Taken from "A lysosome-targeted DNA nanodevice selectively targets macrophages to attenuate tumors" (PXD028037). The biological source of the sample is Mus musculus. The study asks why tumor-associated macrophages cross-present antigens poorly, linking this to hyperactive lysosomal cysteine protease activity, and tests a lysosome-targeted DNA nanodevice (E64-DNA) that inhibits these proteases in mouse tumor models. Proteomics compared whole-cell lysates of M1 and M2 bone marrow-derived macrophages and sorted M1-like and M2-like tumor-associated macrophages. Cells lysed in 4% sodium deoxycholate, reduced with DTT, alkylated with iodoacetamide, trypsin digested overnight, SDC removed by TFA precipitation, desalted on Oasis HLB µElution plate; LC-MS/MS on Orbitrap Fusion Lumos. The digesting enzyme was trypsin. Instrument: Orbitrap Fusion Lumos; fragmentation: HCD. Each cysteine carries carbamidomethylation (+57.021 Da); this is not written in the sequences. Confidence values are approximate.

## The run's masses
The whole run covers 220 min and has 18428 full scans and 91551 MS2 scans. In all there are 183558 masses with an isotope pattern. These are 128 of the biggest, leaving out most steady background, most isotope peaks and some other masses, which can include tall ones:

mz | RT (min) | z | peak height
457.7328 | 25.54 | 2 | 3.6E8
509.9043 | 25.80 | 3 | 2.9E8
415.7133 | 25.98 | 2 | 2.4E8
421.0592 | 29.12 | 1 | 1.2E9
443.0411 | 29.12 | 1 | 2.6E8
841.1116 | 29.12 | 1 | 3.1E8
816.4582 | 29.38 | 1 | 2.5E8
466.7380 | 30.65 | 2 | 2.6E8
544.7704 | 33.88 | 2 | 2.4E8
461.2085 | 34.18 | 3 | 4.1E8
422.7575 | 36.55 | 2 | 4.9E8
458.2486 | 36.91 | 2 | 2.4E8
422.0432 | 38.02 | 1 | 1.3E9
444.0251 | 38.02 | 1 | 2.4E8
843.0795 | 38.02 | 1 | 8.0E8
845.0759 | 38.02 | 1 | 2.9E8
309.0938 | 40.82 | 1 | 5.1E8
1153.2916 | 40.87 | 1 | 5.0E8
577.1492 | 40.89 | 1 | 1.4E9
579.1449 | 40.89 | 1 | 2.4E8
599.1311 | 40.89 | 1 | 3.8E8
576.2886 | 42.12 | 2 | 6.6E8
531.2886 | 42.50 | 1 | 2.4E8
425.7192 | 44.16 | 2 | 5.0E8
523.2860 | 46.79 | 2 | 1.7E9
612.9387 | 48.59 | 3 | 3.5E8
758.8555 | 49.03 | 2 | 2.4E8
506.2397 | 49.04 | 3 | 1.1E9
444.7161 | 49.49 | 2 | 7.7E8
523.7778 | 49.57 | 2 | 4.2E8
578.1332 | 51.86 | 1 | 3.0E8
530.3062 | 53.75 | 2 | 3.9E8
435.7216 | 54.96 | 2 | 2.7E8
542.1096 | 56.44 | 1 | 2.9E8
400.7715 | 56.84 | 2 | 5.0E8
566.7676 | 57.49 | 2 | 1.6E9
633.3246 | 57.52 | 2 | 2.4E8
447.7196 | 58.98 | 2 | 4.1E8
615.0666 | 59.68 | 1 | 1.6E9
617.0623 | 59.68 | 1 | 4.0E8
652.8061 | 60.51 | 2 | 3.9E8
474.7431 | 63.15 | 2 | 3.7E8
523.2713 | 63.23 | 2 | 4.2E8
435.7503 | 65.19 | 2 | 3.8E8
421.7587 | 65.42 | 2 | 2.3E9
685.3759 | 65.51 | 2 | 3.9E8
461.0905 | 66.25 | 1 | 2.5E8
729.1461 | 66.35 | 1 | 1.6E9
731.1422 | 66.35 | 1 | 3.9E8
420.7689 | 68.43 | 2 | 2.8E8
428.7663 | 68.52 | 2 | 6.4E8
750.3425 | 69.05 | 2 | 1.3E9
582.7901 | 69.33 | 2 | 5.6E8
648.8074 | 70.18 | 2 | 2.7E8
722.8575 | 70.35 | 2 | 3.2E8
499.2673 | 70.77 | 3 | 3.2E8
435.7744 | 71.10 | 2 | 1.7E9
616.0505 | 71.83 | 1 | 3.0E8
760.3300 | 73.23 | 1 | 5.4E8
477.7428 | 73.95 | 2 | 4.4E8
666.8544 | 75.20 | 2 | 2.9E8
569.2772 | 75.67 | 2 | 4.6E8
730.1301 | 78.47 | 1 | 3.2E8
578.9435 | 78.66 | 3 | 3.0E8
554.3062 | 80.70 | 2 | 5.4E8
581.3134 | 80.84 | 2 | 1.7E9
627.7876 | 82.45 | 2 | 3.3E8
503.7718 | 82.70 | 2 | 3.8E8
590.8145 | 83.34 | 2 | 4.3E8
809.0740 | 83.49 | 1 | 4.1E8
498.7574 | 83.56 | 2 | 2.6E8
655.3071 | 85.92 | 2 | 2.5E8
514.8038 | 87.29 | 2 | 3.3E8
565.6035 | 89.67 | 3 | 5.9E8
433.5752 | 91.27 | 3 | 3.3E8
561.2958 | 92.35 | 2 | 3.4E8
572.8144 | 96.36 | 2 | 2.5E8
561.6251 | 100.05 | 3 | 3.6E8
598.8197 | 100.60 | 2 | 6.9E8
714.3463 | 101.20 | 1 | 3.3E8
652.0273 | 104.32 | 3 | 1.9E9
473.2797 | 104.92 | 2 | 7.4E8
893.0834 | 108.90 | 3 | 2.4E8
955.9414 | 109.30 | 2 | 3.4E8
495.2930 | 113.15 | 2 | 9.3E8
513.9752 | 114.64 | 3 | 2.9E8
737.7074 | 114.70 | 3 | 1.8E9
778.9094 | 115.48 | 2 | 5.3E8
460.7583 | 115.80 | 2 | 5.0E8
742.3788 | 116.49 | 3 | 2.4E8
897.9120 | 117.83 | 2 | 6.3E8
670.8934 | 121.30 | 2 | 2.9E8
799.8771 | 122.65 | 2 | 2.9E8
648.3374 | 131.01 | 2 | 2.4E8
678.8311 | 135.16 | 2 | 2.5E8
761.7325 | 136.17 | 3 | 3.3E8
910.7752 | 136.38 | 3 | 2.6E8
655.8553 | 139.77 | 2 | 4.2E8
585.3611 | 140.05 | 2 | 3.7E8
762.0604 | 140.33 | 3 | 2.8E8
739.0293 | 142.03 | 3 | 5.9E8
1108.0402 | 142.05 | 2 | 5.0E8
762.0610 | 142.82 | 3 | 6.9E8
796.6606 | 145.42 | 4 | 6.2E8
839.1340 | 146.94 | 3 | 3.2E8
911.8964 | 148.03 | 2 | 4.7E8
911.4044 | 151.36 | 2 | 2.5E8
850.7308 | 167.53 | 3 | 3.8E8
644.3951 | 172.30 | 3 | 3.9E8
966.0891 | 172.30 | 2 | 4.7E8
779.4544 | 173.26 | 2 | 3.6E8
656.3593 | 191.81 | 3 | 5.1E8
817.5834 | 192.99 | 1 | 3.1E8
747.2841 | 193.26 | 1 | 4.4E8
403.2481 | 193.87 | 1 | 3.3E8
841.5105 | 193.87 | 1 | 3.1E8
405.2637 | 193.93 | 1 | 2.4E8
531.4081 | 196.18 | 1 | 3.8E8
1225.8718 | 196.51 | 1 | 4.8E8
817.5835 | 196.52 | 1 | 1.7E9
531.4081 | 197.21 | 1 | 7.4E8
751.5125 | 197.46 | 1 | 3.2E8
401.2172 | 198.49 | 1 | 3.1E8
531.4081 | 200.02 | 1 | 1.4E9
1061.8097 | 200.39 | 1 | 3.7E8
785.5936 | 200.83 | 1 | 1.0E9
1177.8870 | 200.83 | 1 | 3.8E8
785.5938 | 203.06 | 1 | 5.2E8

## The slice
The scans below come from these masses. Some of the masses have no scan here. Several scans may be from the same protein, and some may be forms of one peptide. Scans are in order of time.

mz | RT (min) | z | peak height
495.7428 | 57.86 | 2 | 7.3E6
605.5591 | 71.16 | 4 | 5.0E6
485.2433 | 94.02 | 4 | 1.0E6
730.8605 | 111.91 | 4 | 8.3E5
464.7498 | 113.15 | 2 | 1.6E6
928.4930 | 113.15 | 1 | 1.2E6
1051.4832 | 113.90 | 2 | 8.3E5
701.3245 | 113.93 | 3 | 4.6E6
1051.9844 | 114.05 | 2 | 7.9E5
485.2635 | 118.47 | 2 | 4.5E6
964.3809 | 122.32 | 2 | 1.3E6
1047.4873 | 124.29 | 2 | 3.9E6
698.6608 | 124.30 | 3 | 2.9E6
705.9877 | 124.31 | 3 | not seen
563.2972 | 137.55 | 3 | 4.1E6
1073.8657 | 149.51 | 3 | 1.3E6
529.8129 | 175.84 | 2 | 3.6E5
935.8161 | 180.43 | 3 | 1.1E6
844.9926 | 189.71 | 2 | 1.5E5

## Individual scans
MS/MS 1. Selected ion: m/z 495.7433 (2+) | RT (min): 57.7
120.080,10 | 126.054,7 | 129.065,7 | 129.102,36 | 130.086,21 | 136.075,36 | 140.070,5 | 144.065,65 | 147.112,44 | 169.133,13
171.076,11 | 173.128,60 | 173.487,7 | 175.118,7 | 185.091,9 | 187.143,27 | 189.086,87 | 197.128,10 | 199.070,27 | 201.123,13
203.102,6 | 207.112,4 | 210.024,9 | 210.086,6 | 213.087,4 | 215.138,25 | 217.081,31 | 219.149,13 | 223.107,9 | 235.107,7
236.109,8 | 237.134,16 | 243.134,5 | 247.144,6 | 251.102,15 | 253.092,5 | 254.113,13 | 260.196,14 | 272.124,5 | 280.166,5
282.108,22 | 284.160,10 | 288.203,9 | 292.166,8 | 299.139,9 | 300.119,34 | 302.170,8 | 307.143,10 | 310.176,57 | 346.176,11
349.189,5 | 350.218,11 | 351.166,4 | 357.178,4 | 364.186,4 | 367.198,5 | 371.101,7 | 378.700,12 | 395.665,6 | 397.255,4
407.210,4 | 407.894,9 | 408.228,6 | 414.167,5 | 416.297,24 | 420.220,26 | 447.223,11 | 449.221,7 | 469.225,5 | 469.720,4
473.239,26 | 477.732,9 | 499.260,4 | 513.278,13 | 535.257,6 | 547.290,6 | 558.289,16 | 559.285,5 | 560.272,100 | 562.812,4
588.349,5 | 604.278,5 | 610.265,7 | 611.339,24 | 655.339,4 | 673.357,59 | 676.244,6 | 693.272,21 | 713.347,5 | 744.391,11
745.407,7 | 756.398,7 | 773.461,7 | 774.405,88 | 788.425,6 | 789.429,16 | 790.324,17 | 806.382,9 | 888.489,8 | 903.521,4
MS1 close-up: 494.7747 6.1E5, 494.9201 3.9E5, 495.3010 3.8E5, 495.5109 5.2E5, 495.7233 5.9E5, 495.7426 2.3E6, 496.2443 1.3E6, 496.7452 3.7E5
Ions assigned: {"147.112": "y1 +K", "310.176": "y2 +Y", "473.239": "y3 +Y", "560.272": "y4 +S", "673.357": "y5 +L", "774.405": "y6 +T", "217.081": "b2 +DT", "129.102": "y1-H2O", "130.086": "y1-NH3", "292.166": "y2-H2O", "272.124": "y4-NH3++", "655.339": "y5-H2O", "756.398": "y6-H2O", "378.700": "y6-H2O++", "199.070": "b2-H2O", "300.119": "b3-H2O", "189.086": "a2", "173.128": "int(LS-CO)", "185.091": "int(TT-H2O)", "187.143": "int(TL-CO)", "197.128": "int(TL-H2O)", "201.123": "int(LS)", "203.102": "int(TT)", "215.138": "int(TL)", "223.107": "int(SY-CO)", "251.102": "int(SY)", "284.160": "int(TLS-H2O)", "302.170": "int(TLS)", "346.176": "int(LSY-H2O)", "364.186": "int(LSY)", "414.167": "int(SYY)", "136.075": "immonium Y"}
Peptide: DTTLSYYK (confident, 99%)
From: Fermitin family homolog 3 (Fermt3, Q8K1B8)

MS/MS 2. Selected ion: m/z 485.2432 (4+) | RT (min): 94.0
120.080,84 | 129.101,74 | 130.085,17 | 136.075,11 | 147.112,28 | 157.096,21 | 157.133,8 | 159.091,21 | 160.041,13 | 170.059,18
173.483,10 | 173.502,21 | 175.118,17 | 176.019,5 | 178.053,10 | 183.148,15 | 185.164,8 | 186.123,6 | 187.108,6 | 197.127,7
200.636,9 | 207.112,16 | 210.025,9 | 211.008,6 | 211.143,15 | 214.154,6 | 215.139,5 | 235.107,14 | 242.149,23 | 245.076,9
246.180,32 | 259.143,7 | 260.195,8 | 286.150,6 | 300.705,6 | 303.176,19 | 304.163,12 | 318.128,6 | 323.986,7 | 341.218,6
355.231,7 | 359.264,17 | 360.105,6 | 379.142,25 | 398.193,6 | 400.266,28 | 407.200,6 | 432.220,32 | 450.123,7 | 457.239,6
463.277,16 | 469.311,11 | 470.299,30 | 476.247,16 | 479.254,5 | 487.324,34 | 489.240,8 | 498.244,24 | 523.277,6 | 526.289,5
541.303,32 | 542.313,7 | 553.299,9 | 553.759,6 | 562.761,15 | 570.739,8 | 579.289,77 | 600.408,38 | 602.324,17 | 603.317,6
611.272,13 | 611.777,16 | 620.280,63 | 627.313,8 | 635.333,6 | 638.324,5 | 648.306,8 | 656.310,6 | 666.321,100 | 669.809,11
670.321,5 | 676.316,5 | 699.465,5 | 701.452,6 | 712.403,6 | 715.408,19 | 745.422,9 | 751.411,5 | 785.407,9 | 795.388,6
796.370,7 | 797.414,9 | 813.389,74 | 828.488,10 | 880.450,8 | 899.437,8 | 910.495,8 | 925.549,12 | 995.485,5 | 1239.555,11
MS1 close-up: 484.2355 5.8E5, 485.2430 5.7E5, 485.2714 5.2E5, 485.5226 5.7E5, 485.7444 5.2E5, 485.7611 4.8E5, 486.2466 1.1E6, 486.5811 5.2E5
Ions assigned: {"147.112": "y1 +K", "400.266": "y3 +PR", "200.636": "y3++", "995.485": "b8", "498.244": "b8++", "562.761": "b9++ +E", "1239.555": "b10 +D", "620.280": "b10++", "129.101": "y1-H2O", "130.085": "y1-NH3", "797.414": "y7-NH3", "489.240": "b8-H2O++", "553.759": "b9-H2O++", "611.272": "b10-H2O++", "120.080": "immonium F", "159.091": "immonium W", "611.777": "b10-H2O++ isotope"}
Peptide: FGDFVWRSEDELGPRK (fairly confident, 85%)
From: Astrotactin-2 (Astn2, Q80Z10)

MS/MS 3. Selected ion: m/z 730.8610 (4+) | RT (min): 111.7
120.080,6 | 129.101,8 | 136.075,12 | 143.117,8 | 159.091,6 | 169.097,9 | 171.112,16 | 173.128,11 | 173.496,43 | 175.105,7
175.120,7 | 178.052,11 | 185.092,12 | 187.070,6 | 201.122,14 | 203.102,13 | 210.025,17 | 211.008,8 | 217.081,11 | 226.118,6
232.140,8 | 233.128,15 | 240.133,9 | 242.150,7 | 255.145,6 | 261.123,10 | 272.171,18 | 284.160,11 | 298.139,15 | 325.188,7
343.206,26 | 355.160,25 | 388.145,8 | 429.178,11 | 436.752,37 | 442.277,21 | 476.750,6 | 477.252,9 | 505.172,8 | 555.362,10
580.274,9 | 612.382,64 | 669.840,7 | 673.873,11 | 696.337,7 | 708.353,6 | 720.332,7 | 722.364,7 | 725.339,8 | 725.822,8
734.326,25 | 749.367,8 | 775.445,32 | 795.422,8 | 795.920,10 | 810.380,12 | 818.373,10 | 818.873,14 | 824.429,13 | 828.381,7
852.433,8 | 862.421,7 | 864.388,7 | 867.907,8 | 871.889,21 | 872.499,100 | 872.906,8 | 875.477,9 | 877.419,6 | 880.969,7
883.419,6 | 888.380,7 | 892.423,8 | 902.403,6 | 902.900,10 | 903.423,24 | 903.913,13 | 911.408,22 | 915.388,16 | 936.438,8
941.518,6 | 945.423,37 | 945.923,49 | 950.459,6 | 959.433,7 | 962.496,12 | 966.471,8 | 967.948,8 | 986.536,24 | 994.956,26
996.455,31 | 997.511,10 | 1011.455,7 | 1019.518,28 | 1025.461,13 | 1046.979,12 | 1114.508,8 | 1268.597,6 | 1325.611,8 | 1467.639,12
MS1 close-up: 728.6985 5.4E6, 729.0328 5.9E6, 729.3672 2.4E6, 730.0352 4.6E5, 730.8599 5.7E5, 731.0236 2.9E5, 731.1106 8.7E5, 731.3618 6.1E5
Ions assigned: {"175.120": "y1 +R", "272.171": "y2 +P", "343.206": "y3 +A", "442.277": "y4 +V", "555.362": "y5 +L", "612.382": "y6 +G", "775.445": "y7 +Y", "872.499": "y8 +P", "436.752": "y8++", "986.536": "y9 +N", "950.459": "y30+++", "388.145": "b5", "888.380": "b11", "1467.639": "b17", "734.326": "b17++", "818.373": "b19++ +PA", "911.408": "b21++ +EG", "967.948": "b22++ +L", "255.145": "y2-NH3", "725.822": "b17-NH3++", "902.403": "b21-H2O++", "902.900": "b21-NH3++", "959.433": "b22-NH3++", "240.133": "int(APA)", "298.139": "int(PEA)", "325.188": "int(LNP)", "355.160": "int(GPEA)", "580.274": "int(PQGPEA)", "136.075": "immonium Y", "818.873": "b19++ isotope"}
Peptide: AGGSN[Deamidated]GGSGNKPQGPEAPAEGLNPYGLVAPR (leaning, 75%)
From: Fermitin family homolog 3 (Fermt3, Q8K1B8), if the peptide is right

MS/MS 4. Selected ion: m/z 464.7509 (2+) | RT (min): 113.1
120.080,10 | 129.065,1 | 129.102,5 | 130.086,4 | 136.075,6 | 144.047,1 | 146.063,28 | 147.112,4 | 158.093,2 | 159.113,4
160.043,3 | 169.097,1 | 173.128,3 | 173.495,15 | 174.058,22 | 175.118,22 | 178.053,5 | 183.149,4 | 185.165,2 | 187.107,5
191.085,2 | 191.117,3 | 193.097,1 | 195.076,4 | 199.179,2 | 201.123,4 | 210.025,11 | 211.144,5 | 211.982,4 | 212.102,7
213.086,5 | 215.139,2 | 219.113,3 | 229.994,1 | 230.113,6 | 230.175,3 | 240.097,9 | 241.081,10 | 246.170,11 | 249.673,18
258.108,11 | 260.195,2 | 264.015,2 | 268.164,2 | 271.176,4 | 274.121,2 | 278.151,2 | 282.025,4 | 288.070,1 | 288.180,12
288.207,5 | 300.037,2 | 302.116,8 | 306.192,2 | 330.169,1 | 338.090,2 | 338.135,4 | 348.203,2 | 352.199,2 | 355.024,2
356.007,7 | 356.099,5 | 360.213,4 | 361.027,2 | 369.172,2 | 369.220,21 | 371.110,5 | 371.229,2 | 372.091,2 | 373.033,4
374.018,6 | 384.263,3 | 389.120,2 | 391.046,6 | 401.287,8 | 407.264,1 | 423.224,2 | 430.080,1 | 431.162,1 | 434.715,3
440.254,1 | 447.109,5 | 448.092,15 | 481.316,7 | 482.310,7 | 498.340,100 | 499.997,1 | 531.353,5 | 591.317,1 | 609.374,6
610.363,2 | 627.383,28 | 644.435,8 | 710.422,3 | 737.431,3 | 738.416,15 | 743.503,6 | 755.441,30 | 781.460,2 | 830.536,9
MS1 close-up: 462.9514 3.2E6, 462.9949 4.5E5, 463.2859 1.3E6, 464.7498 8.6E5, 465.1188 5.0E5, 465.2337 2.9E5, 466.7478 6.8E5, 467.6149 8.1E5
Ions assigned: {"175.118": "y1 +R", "288.207": "y2 +L", "401.287": "y3 +L", "498.340": "y4 +P", "249.673": "y4++", "627.383": "y5 +E", "755.441": "y6 +Q", "174.058": "b1 +[Acetyl]-M", "302.116": "b2 +Q", "431.162": "b3 +E", "158.093": "y1-NH3", "271.176": "y2-NH3", "384.263": "y3-NH3", "481.316": "y4-NH3", "609.374": "y5-H2O", "610.363": "y5-NH3", "737.431": "y6-H2O", "738.416": "y6-NH3", "369.220": "y6-H2O++", "146.063": "a1", "274.121": "a2", "183.149": "int(PL-CO)", "211.144": "int(PL)", "230.113": "int(QE-CO)", "240.097": "int(QE-H2O)", "258.108": "int(QE)"}
Peptide: [Acetyl]-MQEPLLR (confident, 99%)
From: Solute carrier family 2, facilitated glucose transporter member 6 (Slc2a6, Q3UDF0)

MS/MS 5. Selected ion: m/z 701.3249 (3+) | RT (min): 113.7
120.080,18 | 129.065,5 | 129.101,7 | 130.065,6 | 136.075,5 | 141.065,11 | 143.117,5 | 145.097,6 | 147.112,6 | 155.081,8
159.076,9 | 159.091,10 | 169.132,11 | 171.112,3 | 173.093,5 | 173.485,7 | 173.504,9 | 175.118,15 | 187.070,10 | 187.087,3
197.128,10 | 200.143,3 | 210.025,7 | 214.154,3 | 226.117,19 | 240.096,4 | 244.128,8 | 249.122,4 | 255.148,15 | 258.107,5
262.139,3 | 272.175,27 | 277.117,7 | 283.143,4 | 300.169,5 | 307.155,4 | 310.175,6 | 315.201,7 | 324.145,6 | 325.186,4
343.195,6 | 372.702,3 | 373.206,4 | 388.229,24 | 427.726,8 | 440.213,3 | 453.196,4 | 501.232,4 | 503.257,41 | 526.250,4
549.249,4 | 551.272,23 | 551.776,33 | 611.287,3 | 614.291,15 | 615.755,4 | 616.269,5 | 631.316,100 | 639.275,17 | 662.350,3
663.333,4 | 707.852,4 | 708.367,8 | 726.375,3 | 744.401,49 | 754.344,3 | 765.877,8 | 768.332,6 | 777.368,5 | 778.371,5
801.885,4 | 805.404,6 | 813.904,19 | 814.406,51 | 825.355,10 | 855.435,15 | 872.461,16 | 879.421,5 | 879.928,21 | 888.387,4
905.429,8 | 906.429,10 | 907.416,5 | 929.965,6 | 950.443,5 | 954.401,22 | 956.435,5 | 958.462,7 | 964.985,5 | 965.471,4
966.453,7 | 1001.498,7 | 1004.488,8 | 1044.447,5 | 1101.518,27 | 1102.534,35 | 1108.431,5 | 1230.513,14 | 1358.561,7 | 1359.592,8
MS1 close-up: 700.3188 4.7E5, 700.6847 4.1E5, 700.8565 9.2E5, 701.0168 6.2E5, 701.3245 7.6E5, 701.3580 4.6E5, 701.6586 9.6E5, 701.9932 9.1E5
Ions assigned: {"175.118": "y1 +R", "388.229": "y3 +NV", "503.257": "y4 +D", "631.316": "y5 +Q", "744.401": "y6 +I", "372.702": "y6++", "872.461": "y7 +Q", "1001.498": "y8 +E", "958.462": "y15++", "187.070": "b2 +AD", "639.275": "b6", "825.355": "b7 +W", "954.401": "b8 +E", "1230.513": "b10 +FE", "615.755": "b10++", "1358.561": "b11 +Q", "614.291": "y5-NH3", "307.155": "y5-H2O++", "726.375": "y6-H2O", "855.435": "y7-NH3", "427.726": "y7-H2O++", "906.429": "y14-NH3++", "159.076": "a2", "240.096": "int(EQ-H2O)", "249.122": "int(EF-CO)", "258.107": "int(EQ)", "277.117": "int(EF)", "324.145": "int(HW)", "120.080": "immonium F", "159.091": "immonium W"}
Peptide: ADSEVHWEFEQIQDNVR (confident, 99%)
From: Solute carrier family 2, facilitated glucose transporter member 6 (Slc2a6, Q3UDF0)

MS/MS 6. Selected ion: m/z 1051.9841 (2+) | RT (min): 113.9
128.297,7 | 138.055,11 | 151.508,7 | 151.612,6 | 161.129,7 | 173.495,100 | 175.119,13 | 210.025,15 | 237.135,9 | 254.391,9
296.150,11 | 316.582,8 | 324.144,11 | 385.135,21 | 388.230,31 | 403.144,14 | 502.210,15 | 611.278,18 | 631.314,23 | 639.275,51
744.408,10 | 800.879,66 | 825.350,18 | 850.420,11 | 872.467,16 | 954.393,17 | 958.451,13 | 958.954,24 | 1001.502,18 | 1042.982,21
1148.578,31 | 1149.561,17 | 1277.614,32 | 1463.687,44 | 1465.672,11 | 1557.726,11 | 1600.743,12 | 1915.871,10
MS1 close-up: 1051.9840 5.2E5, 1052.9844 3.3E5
Ions assigned: {"175.119": "y1 +R", "388.230": "y3 +NV", "631.314": "y5 +QD", "744.408": "y6 +I", "872.467": "y7 +Q", "1001.502": "y8 +E", "1148.578": "y9 +F", "1277.614": "y10 +E", "1463.687": "y11 +W", "1600.743": "y12 +H", "800.879": "y12++", "850.420": "y13++ +V", "1915.871": "y15 +SE", "958.451": "y15++", "403.144": "b4", "502.210": "b5 +V", "639.275": "b6 +H", "825.350": "b7 +W", "954.393": "b8 +E", "385.135": "b4-H2O", "611.278": "a6", "1042.982": "parent-NH3++", "237.135": "int(VH)", "296.150": "int(HW-CO)", "324.144": "int(HW)", "958.954": "y15++ isotope"}
Peptide: ADSEVHWEFEQIQDNVR picked at isotope +1 (confident, 99%)
From: Solute carrier family 2, facilitated glucose transporter member 6 (Slc2a6, Q3UDF0)

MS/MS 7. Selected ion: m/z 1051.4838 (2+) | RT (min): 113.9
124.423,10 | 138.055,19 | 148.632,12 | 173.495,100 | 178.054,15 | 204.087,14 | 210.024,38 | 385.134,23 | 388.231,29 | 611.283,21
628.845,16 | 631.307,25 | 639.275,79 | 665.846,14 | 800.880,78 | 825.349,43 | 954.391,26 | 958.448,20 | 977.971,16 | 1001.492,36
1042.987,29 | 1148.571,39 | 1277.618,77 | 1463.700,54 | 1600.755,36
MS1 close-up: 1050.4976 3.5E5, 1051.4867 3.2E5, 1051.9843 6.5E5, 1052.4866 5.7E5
Same neutral mass as scan 5, at another charge and at about the same time. Recurring here: scan 5's b6, b7, b8, y3, y5, y8 and y15++.
Ions assigned: {"388.231": "y3 +NVR", "631.307": "y5 +QD", "1001.492": "y8 +EQI", "1148.571": "y9 +F", "1277.618": "y10 +E", "1463.700": "y11 +W", "1600.755": "y12 +H", "800.880": "y12++", "958.448": "y15++ +SEV", "639.275": "b6", "825.349": "b7 +W", "954.391": "b8 +E", "385.134": "b4-H2O", "611.283": "a6", "1042.987": "parent-NH3++"}
Peptide: ADSEVHWEFEQIQDNVR (confident, 99%)
From: Solute carrier family 2, facilitated glucose transporter member 6 (Slc2a6, Q3UDF0)

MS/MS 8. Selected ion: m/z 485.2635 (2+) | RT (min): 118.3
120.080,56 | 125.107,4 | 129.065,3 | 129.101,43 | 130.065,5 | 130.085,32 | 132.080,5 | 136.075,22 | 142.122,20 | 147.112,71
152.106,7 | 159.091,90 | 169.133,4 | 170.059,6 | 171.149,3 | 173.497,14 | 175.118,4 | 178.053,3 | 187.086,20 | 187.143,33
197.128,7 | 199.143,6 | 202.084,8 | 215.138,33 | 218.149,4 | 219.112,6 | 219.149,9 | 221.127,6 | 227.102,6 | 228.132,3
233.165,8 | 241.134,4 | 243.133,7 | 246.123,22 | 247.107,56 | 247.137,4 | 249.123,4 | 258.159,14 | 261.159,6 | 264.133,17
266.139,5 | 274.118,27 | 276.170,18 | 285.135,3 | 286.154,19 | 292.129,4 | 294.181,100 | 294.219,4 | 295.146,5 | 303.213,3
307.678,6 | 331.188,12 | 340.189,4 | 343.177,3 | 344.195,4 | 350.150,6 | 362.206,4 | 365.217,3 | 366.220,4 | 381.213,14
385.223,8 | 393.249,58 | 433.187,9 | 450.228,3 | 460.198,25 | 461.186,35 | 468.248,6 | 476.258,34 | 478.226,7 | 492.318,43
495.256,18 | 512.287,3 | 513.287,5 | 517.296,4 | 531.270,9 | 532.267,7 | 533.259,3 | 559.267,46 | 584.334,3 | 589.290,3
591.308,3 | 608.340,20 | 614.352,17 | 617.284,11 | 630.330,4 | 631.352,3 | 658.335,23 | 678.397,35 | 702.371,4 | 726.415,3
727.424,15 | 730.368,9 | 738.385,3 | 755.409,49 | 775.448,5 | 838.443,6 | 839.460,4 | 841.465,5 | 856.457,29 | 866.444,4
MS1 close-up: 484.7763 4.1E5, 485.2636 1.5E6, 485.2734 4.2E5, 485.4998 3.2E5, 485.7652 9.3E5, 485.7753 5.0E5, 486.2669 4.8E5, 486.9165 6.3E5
Ions assigned: {"147.112": "y1 +K", "294.181": "y2 +F", "393.249": "y3 +V", "492.318": "y4 +V", "678.397": "y5 +W", "841.465": "y6 +Y", "292.129": "b2 +QY", "129.101": "y1-H2O", "130.085": "y1-NH3", "276.170": "y2-H2O", "331.188": "y5-NH3++", "274.118": "b2-H2O", "460.198": "b3-H2O", "461.186": "b3-NH3", "559.267": "b4-H2O", "658.335": "b5-H2O", "264.133": "a2", "476.258": "parent-H2O++", "171.149": "int(VV-CO)", "199.143": "int(VV)", "258.159": "int(WV-CO)", "286.154": "int(WV)", "350.150": "int(YW)", "385.223": "int(WVV)", "120.080": "immonium F", "136.075": "immonium Y", "159.091": "immonium W"}
Peptide: QYWVVFK (confident, 99%)
From: Fermitin family homolog 3 (Fermt3, Q8K1B8)

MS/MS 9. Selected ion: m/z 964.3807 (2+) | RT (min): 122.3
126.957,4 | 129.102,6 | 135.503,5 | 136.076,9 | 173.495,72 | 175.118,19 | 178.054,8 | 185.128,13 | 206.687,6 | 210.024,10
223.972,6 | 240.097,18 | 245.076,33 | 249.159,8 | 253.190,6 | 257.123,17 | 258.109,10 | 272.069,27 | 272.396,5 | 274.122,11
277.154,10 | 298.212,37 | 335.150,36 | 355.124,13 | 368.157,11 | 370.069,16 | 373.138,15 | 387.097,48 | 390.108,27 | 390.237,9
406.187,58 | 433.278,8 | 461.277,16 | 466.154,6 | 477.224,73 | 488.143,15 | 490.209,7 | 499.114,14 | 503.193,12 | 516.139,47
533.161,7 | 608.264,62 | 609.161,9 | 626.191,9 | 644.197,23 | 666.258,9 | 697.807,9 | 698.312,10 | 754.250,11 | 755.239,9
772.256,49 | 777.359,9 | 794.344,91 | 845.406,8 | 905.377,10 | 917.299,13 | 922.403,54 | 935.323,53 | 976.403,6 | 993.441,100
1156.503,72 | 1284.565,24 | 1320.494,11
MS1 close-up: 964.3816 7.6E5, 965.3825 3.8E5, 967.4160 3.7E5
Ions assigned: none made
Peptide: unassigned

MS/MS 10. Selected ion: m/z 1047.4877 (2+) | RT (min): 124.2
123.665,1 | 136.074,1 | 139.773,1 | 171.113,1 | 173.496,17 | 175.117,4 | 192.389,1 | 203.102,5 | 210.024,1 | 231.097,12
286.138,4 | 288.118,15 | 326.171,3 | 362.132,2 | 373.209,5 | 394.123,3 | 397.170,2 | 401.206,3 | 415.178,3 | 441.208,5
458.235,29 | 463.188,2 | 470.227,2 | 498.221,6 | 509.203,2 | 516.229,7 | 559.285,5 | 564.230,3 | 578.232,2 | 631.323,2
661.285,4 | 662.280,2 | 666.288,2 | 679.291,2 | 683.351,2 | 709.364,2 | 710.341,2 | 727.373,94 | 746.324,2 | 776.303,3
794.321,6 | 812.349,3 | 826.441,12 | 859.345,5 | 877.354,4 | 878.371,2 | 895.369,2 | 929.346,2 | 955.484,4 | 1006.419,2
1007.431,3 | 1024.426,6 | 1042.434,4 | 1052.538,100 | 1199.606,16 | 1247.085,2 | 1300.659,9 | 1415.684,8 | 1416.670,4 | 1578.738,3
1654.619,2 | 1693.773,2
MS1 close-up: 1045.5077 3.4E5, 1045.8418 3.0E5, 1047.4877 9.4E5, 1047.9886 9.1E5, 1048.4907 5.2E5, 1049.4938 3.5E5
Ions assigned: {"175.117": "y1 +R", "458.235": "y4 +PGE", "559.285": "y5 +T", "727.373": "y7 +PA", "826.441": "y8 +V", "955.484": "y9 +E", "1052.538": "y10 +P", "1199.606": "y11 +F", "1300.659": "y12 +T", "1415.684": "y13 +D", "1578.738": "y14 +Y", "1693.773": "y15 +D", "231.097": "b2 +TE", "288.118": "b3 +G", "401.206": "b4 +L", "516.229": "b5 +D", "679.291": "b6 +Y", "794.321": "b7 +D", "895.369": "b8 +T", "1042.434": "b9 +F", "441.208": "y4-NH3", "709.364": "y7-H2O", "710.341": "y7-NH3", "498.221": "b5-H2O", "661.285": "b6-H2O", "776.303": "b7-H2O", "877.354": "b8-H2O", "1024.426": "b9-H2O", "203.102": "a2", "373.209": "a4", "171.113": "int(GL)", "286.138": "int(GLD)", "326.171": "int(PEV)", "394.123": "int(DYD)", "136.074": "immonium Y"}
Peptide: TEGLDYDTFPEVPATPGER (confident, 99%)
From: Solute carrier family 2, facilitated glucose transporter member 6 (Slc2a6, Q3UDF0)

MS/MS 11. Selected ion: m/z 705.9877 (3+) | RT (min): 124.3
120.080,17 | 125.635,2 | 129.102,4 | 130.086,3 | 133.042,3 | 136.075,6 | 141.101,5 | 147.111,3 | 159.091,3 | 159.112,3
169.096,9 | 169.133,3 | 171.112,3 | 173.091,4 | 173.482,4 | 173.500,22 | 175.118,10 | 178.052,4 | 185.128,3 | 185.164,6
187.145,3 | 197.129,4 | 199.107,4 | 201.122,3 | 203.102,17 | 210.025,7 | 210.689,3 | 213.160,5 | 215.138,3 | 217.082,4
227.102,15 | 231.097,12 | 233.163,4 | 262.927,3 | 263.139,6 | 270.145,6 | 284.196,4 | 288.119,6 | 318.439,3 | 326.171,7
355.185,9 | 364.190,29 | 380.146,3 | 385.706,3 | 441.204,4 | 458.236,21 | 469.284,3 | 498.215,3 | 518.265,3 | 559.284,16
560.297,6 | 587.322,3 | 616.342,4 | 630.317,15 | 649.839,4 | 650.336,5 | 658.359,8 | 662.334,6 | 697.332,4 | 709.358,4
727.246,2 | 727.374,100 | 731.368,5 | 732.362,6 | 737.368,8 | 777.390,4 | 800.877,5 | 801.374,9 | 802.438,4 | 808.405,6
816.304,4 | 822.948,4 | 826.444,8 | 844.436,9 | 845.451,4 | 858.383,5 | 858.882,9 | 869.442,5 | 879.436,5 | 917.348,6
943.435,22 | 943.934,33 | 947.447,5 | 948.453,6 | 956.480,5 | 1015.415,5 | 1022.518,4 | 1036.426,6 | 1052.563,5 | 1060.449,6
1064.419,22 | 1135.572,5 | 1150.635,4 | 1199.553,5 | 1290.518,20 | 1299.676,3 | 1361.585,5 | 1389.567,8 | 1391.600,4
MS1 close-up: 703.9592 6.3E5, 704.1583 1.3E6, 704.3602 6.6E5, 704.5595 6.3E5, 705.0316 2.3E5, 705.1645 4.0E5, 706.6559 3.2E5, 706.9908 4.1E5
Relative to scan 10, this peptide measures about 21.98 Da heavier. Shared peaks include scan 10's b2, b3, y1, y4, y5, y7 and y8. Moved by the same mass: scan 10's b7 to 816.304, b8 to 917.348, b9 to 1064.419.
Ions assigned: {"175.118": "y1 +R", "458.236": "y4 +PGE", "559.284": "y5 +T", "630.317": "y6 +A", "727.374": "y7 +P", "364.190": "y7++", "826.444": "y8 +V", "800.877": "y14++", "858.383": "y15++ +D", "943.435": "y17++ +GL", "231.097": "b2 +TE", "288.119": "b3 +G", "816.304": "b7", "917.348": "b8 +T", "1064.419": "b9 +F", "1290.518": "b11 +PE", "1389.567": "b12 +V", "441.204": "y4-NH3", "709.358": "y7-H2O", "355.185": "y7-H2O++", "518.265": "y10-NH3++", "498.215": "b5-H2O", "203.102": "a2", "1036.426": "a9", "1361.585": "a12", "141.101": "int(PA-CO)", "169.096": "int(PA)", "169.133": "int(VP-CO)", "171.112": "int(GL)", "173.091": "int(AT)", "197.129": "int(VP)", "199.107": "int(TP)", "227.102": "int(PE)", "270.145": "int(PAT)", "326.171": "int(PEV)", "120.080": "immonium F", "136.075": "immonium Y", "801.374": "y14++ isotope", "858.882": "y15++ isotope", "943.934": "y17++ isotope"}
Peptide: TEGLDYDTFPEVPATPGER plus a sodium ion in place of a proton (+21.982 Da), site not determined (fairly confident, 90%)
From: Solute carrier family 2, facilitated glucose transporter member 6 (Slc2a6, Q3UDF0)

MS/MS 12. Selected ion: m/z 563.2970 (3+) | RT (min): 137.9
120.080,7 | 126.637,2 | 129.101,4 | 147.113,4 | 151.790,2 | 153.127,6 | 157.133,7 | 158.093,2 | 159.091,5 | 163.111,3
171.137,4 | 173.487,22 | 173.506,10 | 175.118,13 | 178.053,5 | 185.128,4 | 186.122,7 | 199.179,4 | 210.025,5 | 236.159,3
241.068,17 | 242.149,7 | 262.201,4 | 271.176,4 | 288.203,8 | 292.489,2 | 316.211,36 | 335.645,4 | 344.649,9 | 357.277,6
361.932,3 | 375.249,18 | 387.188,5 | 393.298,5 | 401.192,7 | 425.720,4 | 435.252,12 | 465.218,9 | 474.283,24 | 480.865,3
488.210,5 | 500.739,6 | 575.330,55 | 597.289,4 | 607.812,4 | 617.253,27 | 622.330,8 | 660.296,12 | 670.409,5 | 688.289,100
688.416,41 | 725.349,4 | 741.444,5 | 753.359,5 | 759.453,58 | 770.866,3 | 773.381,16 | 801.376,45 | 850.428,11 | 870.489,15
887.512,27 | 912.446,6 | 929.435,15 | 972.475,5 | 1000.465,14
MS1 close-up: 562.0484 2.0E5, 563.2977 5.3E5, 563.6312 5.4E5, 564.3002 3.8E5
Ions assigned: {"175.118": "y1 +R", "288.203": "y2 +L", "474.283": "y3 +W", "575.330": "y4 +T", "688.416": "y5 +L", "759.453": "y6 +A", "887.512": "y7 +Q", "488.210": "b4", "617.253": "b5 +E", "688.289": "b6 +A", "344.649": "b6++", "801.376": "b7 +L", "401.192": "b7++", "929.435": "b8 +Q", "465.218": "b8++", "1000.465": "b9 +A", "500.739": "b9++", "158.093": "y1-NH3", "271.176": "y2-NH3", "670.409": "y5-H2O", "741.444": "y6-H2O", "870.489": "y7-NH3", "435.252": "y7-H2O++", "335.645": "b6-H2O++", "660.296": "a6", "773.381": "a7", "972.475": "a9", "157.133": "int(AL-CO)", "185.128": "int(AL)", "242.149": "int(LQ)", "159.091": "immonium W"}
Peptide: SRDEEALQALTWLR (confident, 99%)
From: Solute carrier family 2, facilitated glucose transporter member 6 (Slc2a6, Q3UDF0)

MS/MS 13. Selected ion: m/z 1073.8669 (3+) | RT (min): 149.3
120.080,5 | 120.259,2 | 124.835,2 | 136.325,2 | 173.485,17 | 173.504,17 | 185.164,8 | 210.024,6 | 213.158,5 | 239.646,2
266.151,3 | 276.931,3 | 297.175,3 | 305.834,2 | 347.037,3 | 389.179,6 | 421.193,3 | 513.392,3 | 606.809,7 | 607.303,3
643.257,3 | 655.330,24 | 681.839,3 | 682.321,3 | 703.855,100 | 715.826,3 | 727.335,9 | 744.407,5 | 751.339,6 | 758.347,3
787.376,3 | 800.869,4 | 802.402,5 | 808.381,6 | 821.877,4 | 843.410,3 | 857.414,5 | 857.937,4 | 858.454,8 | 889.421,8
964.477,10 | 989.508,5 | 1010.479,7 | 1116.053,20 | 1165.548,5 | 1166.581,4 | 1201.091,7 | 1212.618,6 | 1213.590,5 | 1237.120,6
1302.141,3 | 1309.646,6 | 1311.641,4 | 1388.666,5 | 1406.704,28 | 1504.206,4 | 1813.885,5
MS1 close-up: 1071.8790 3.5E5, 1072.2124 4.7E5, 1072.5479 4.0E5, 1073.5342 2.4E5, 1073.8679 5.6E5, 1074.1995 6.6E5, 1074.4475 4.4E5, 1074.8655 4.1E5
Ions assigned: none made
Peptide: no confident match

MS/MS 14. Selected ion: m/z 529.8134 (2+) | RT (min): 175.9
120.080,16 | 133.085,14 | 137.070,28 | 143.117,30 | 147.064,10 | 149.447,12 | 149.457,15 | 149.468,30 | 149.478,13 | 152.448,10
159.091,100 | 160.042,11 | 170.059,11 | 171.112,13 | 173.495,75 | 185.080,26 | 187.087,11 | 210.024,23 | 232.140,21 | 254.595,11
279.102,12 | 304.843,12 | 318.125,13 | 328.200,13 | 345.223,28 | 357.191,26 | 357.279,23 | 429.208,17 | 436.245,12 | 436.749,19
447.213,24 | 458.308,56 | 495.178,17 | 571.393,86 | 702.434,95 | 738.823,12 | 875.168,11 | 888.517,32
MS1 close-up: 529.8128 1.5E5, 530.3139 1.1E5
Ions assigned: {"232.140": "y2 +GR", "345.223": "y3 +L", "458.308": "y4 +L", "571.393": "y5 +L", "702.434": "y6 +M", "888.517": "y7 +W", "171.112": "b2 +GL", "357.191": "b3 +W", "328.200": "y3-NH3", "436.245": "y7-NH3++", "143.117": "a2", "318.125": "int(WM)", "159.091": "immonium W"}
Peptide: GLWMLLLGR (confident, 99%)
From: Solute carrier family 2, facilitated glucose transporter member 6 (Slc2a6, Q3UDF0)

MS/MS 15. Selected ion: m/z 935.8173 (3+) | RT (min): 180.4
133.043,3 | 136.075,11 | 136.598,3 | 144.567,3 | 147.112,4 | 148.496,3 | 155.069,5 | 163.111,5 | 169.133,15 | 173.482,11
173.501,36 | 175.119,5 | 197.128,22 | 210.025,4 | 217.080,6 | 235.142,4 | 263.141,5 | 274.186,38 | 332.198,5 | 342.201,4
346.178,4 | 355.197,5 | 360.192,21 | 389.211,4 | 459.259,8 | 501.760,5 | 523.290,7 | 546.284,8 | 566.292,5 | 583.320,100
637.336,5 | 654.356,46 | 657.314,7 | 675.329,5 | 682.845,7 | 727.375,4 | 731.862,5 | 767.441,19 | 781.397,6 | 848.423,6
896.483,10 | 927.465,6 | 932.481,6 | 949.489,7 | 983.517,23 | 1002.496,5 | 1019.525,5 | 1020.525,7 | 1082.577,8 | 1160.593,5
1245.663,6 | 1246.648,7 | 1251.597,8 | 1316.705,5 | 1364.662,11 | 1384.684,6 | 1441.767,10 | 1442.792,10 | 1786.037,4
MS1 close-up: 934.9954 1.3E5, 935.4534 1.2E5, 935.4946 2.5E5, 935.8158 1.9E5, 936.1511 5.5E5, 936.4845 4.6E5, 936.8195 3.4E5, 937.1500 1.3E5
Ions assigned: {"175.119": "y1 +R", "274.186": "y2 +V", "389.211": "y3 +D", "583.320": "y5 +PP", "654.356": "y6 +A", "767.441": "y7 +I", "896.483": "y8 +E", "983.517": "y9 +S", "1082.577": "y10 +V", "1245.663": "y11 +Y", "1441.767": "y13 +PV", "346.178": "b3 +MLT", "848.423": "b9", "949.489": "b10 +T", "1020.525": "b11 +A", "1251.597": "b13 +AC", "1364.662": "b14 +I", "566.292": "y5-NH3", "637.336": "y6-NH3", "1002.496": "b11-H2O", "169.133": "int(PV-CO)", "197.128": "int(PV)", "217.080": "int(SE)", "360.192": "int(PVY)", "459.259": "int(PVYV)", "133.043": "immonium C(cam)", "136.075": "immonium Y"}
Peptide: MLTGFAGGLTAACIPVYVSEIAPPDVR (confident, 99%)
From: Solute carrier family 2, facilitated glucose transporter member 6 (Slc2a6, Q3UDF0)

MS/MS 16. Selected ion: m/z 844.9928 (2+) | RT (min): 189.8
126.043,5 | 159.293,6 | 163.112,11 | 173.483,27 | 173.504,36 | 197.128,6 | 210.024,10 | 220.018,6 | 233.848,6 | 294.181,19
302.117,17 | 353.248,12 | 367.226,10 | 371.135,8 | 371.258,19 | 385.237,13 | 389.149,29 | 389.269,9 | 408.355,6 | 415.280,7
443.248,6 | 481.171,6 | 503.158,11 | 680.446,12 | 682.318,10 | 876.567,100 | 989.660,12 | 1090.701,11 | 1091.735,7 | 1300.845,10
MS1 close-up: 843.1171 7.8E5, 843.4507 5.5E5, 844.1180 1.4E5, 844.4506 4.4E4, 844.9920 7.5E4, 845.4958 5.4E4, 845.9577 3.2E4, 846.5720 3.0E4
Ions assigned: {"680.446": "y6", "876.567": "y8 +PV", "989.660": "y9 +I", "1090.701": "y10 +T", "1300.845": "y12 +PL", "302.117": "b2 +[Acetyl]-MQ", "389.149": "b3 +S", "371.135": "b3-H2O", "682.318": "b6-H2O", "197.128": "int(PV)", "294.181": "int(PVP)"}
Peptide: [Acetyl]-MQSPLTIPVPVPVLR (fairly confident, 90%)
From: Gem-associated protein 7 (Gemin7, Q9CWY4)

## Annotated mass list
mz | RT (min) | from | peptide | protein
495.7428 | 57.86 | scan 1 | DTTLSYYK | Fermt3
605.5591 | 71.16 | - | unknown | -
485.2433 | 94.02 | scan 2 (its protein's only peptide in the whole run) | FGDFVWRSEDELGPRK | Astn2 (rests on one peptide)
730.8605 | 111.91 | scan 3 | AGGSN[Deamidated]GGSGNKPQGPEAPAEGLNPYGLVAPR (uncertain) | Fermt3, if the peptide is right
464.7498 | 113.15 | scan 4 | [Acetyl]-MQEPLLR | Slc2a6
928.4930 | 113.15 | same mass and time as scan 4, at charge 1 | [Acetyl]-MQEPLLR | Slc2a6
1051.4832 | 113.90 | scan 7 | ADSEVHWEFEQIQDNVR | Slc2a6
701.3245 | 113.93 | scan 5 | ADSEVHWEFEQIQDNVR | Slc2a6
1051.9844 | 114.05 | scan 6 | ADSEVHWEFEQIQDNVR picked at isotope +1 | Slc2a6
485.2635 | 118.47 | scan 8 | QYWVVFK | Fermt3
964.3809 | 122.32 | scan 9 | unknown | -
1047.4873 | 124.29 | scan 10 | TEGLDYDTFPEVPATPGER | Slc2a6
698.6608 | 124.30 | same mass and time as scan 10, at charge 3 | TEGLDYDTFPEVPATPGER | Slc2a6
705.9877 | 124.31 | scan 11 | TEGLDYDTFPEVPATPGER, carrying a sodium ion in place of a proton (+21.982 Da) at an undetermined site | Slc2a6
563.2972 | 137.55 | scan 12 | SRDEEALQALTWLR | Slc2a6
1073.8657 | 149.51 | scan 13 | unknown | -
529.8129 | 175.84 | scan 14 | GLWMLLLGR | Slc2a6
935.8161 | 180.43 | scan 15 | MLTGFAGGLTAACIPVYVSEIAPPDVR | Slc2a6
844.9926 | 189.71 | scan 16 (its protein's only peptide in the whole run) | [Acetyl]-MQSPLTIPVPVPVLR | Gemin7 (rests on one peptide)

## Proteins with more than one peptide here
- Scans 1 and 8: 2 peptides of Fermitin family homolog 3 (Fermt3, Q8K1B8). These scans cover residues 371-385 of its 665 residues. Scan 3 may belong here too.
- Scans 4, 5, 6, 7, 10, 11, 12, 14 and 15: 6 peptides of Solute carrier family 2, facilitated glucose transporter member 6 (Slc2a6, Q3UDF0). These scans cover residues 1-26, 130-165 and 224-254 of its 497 residues.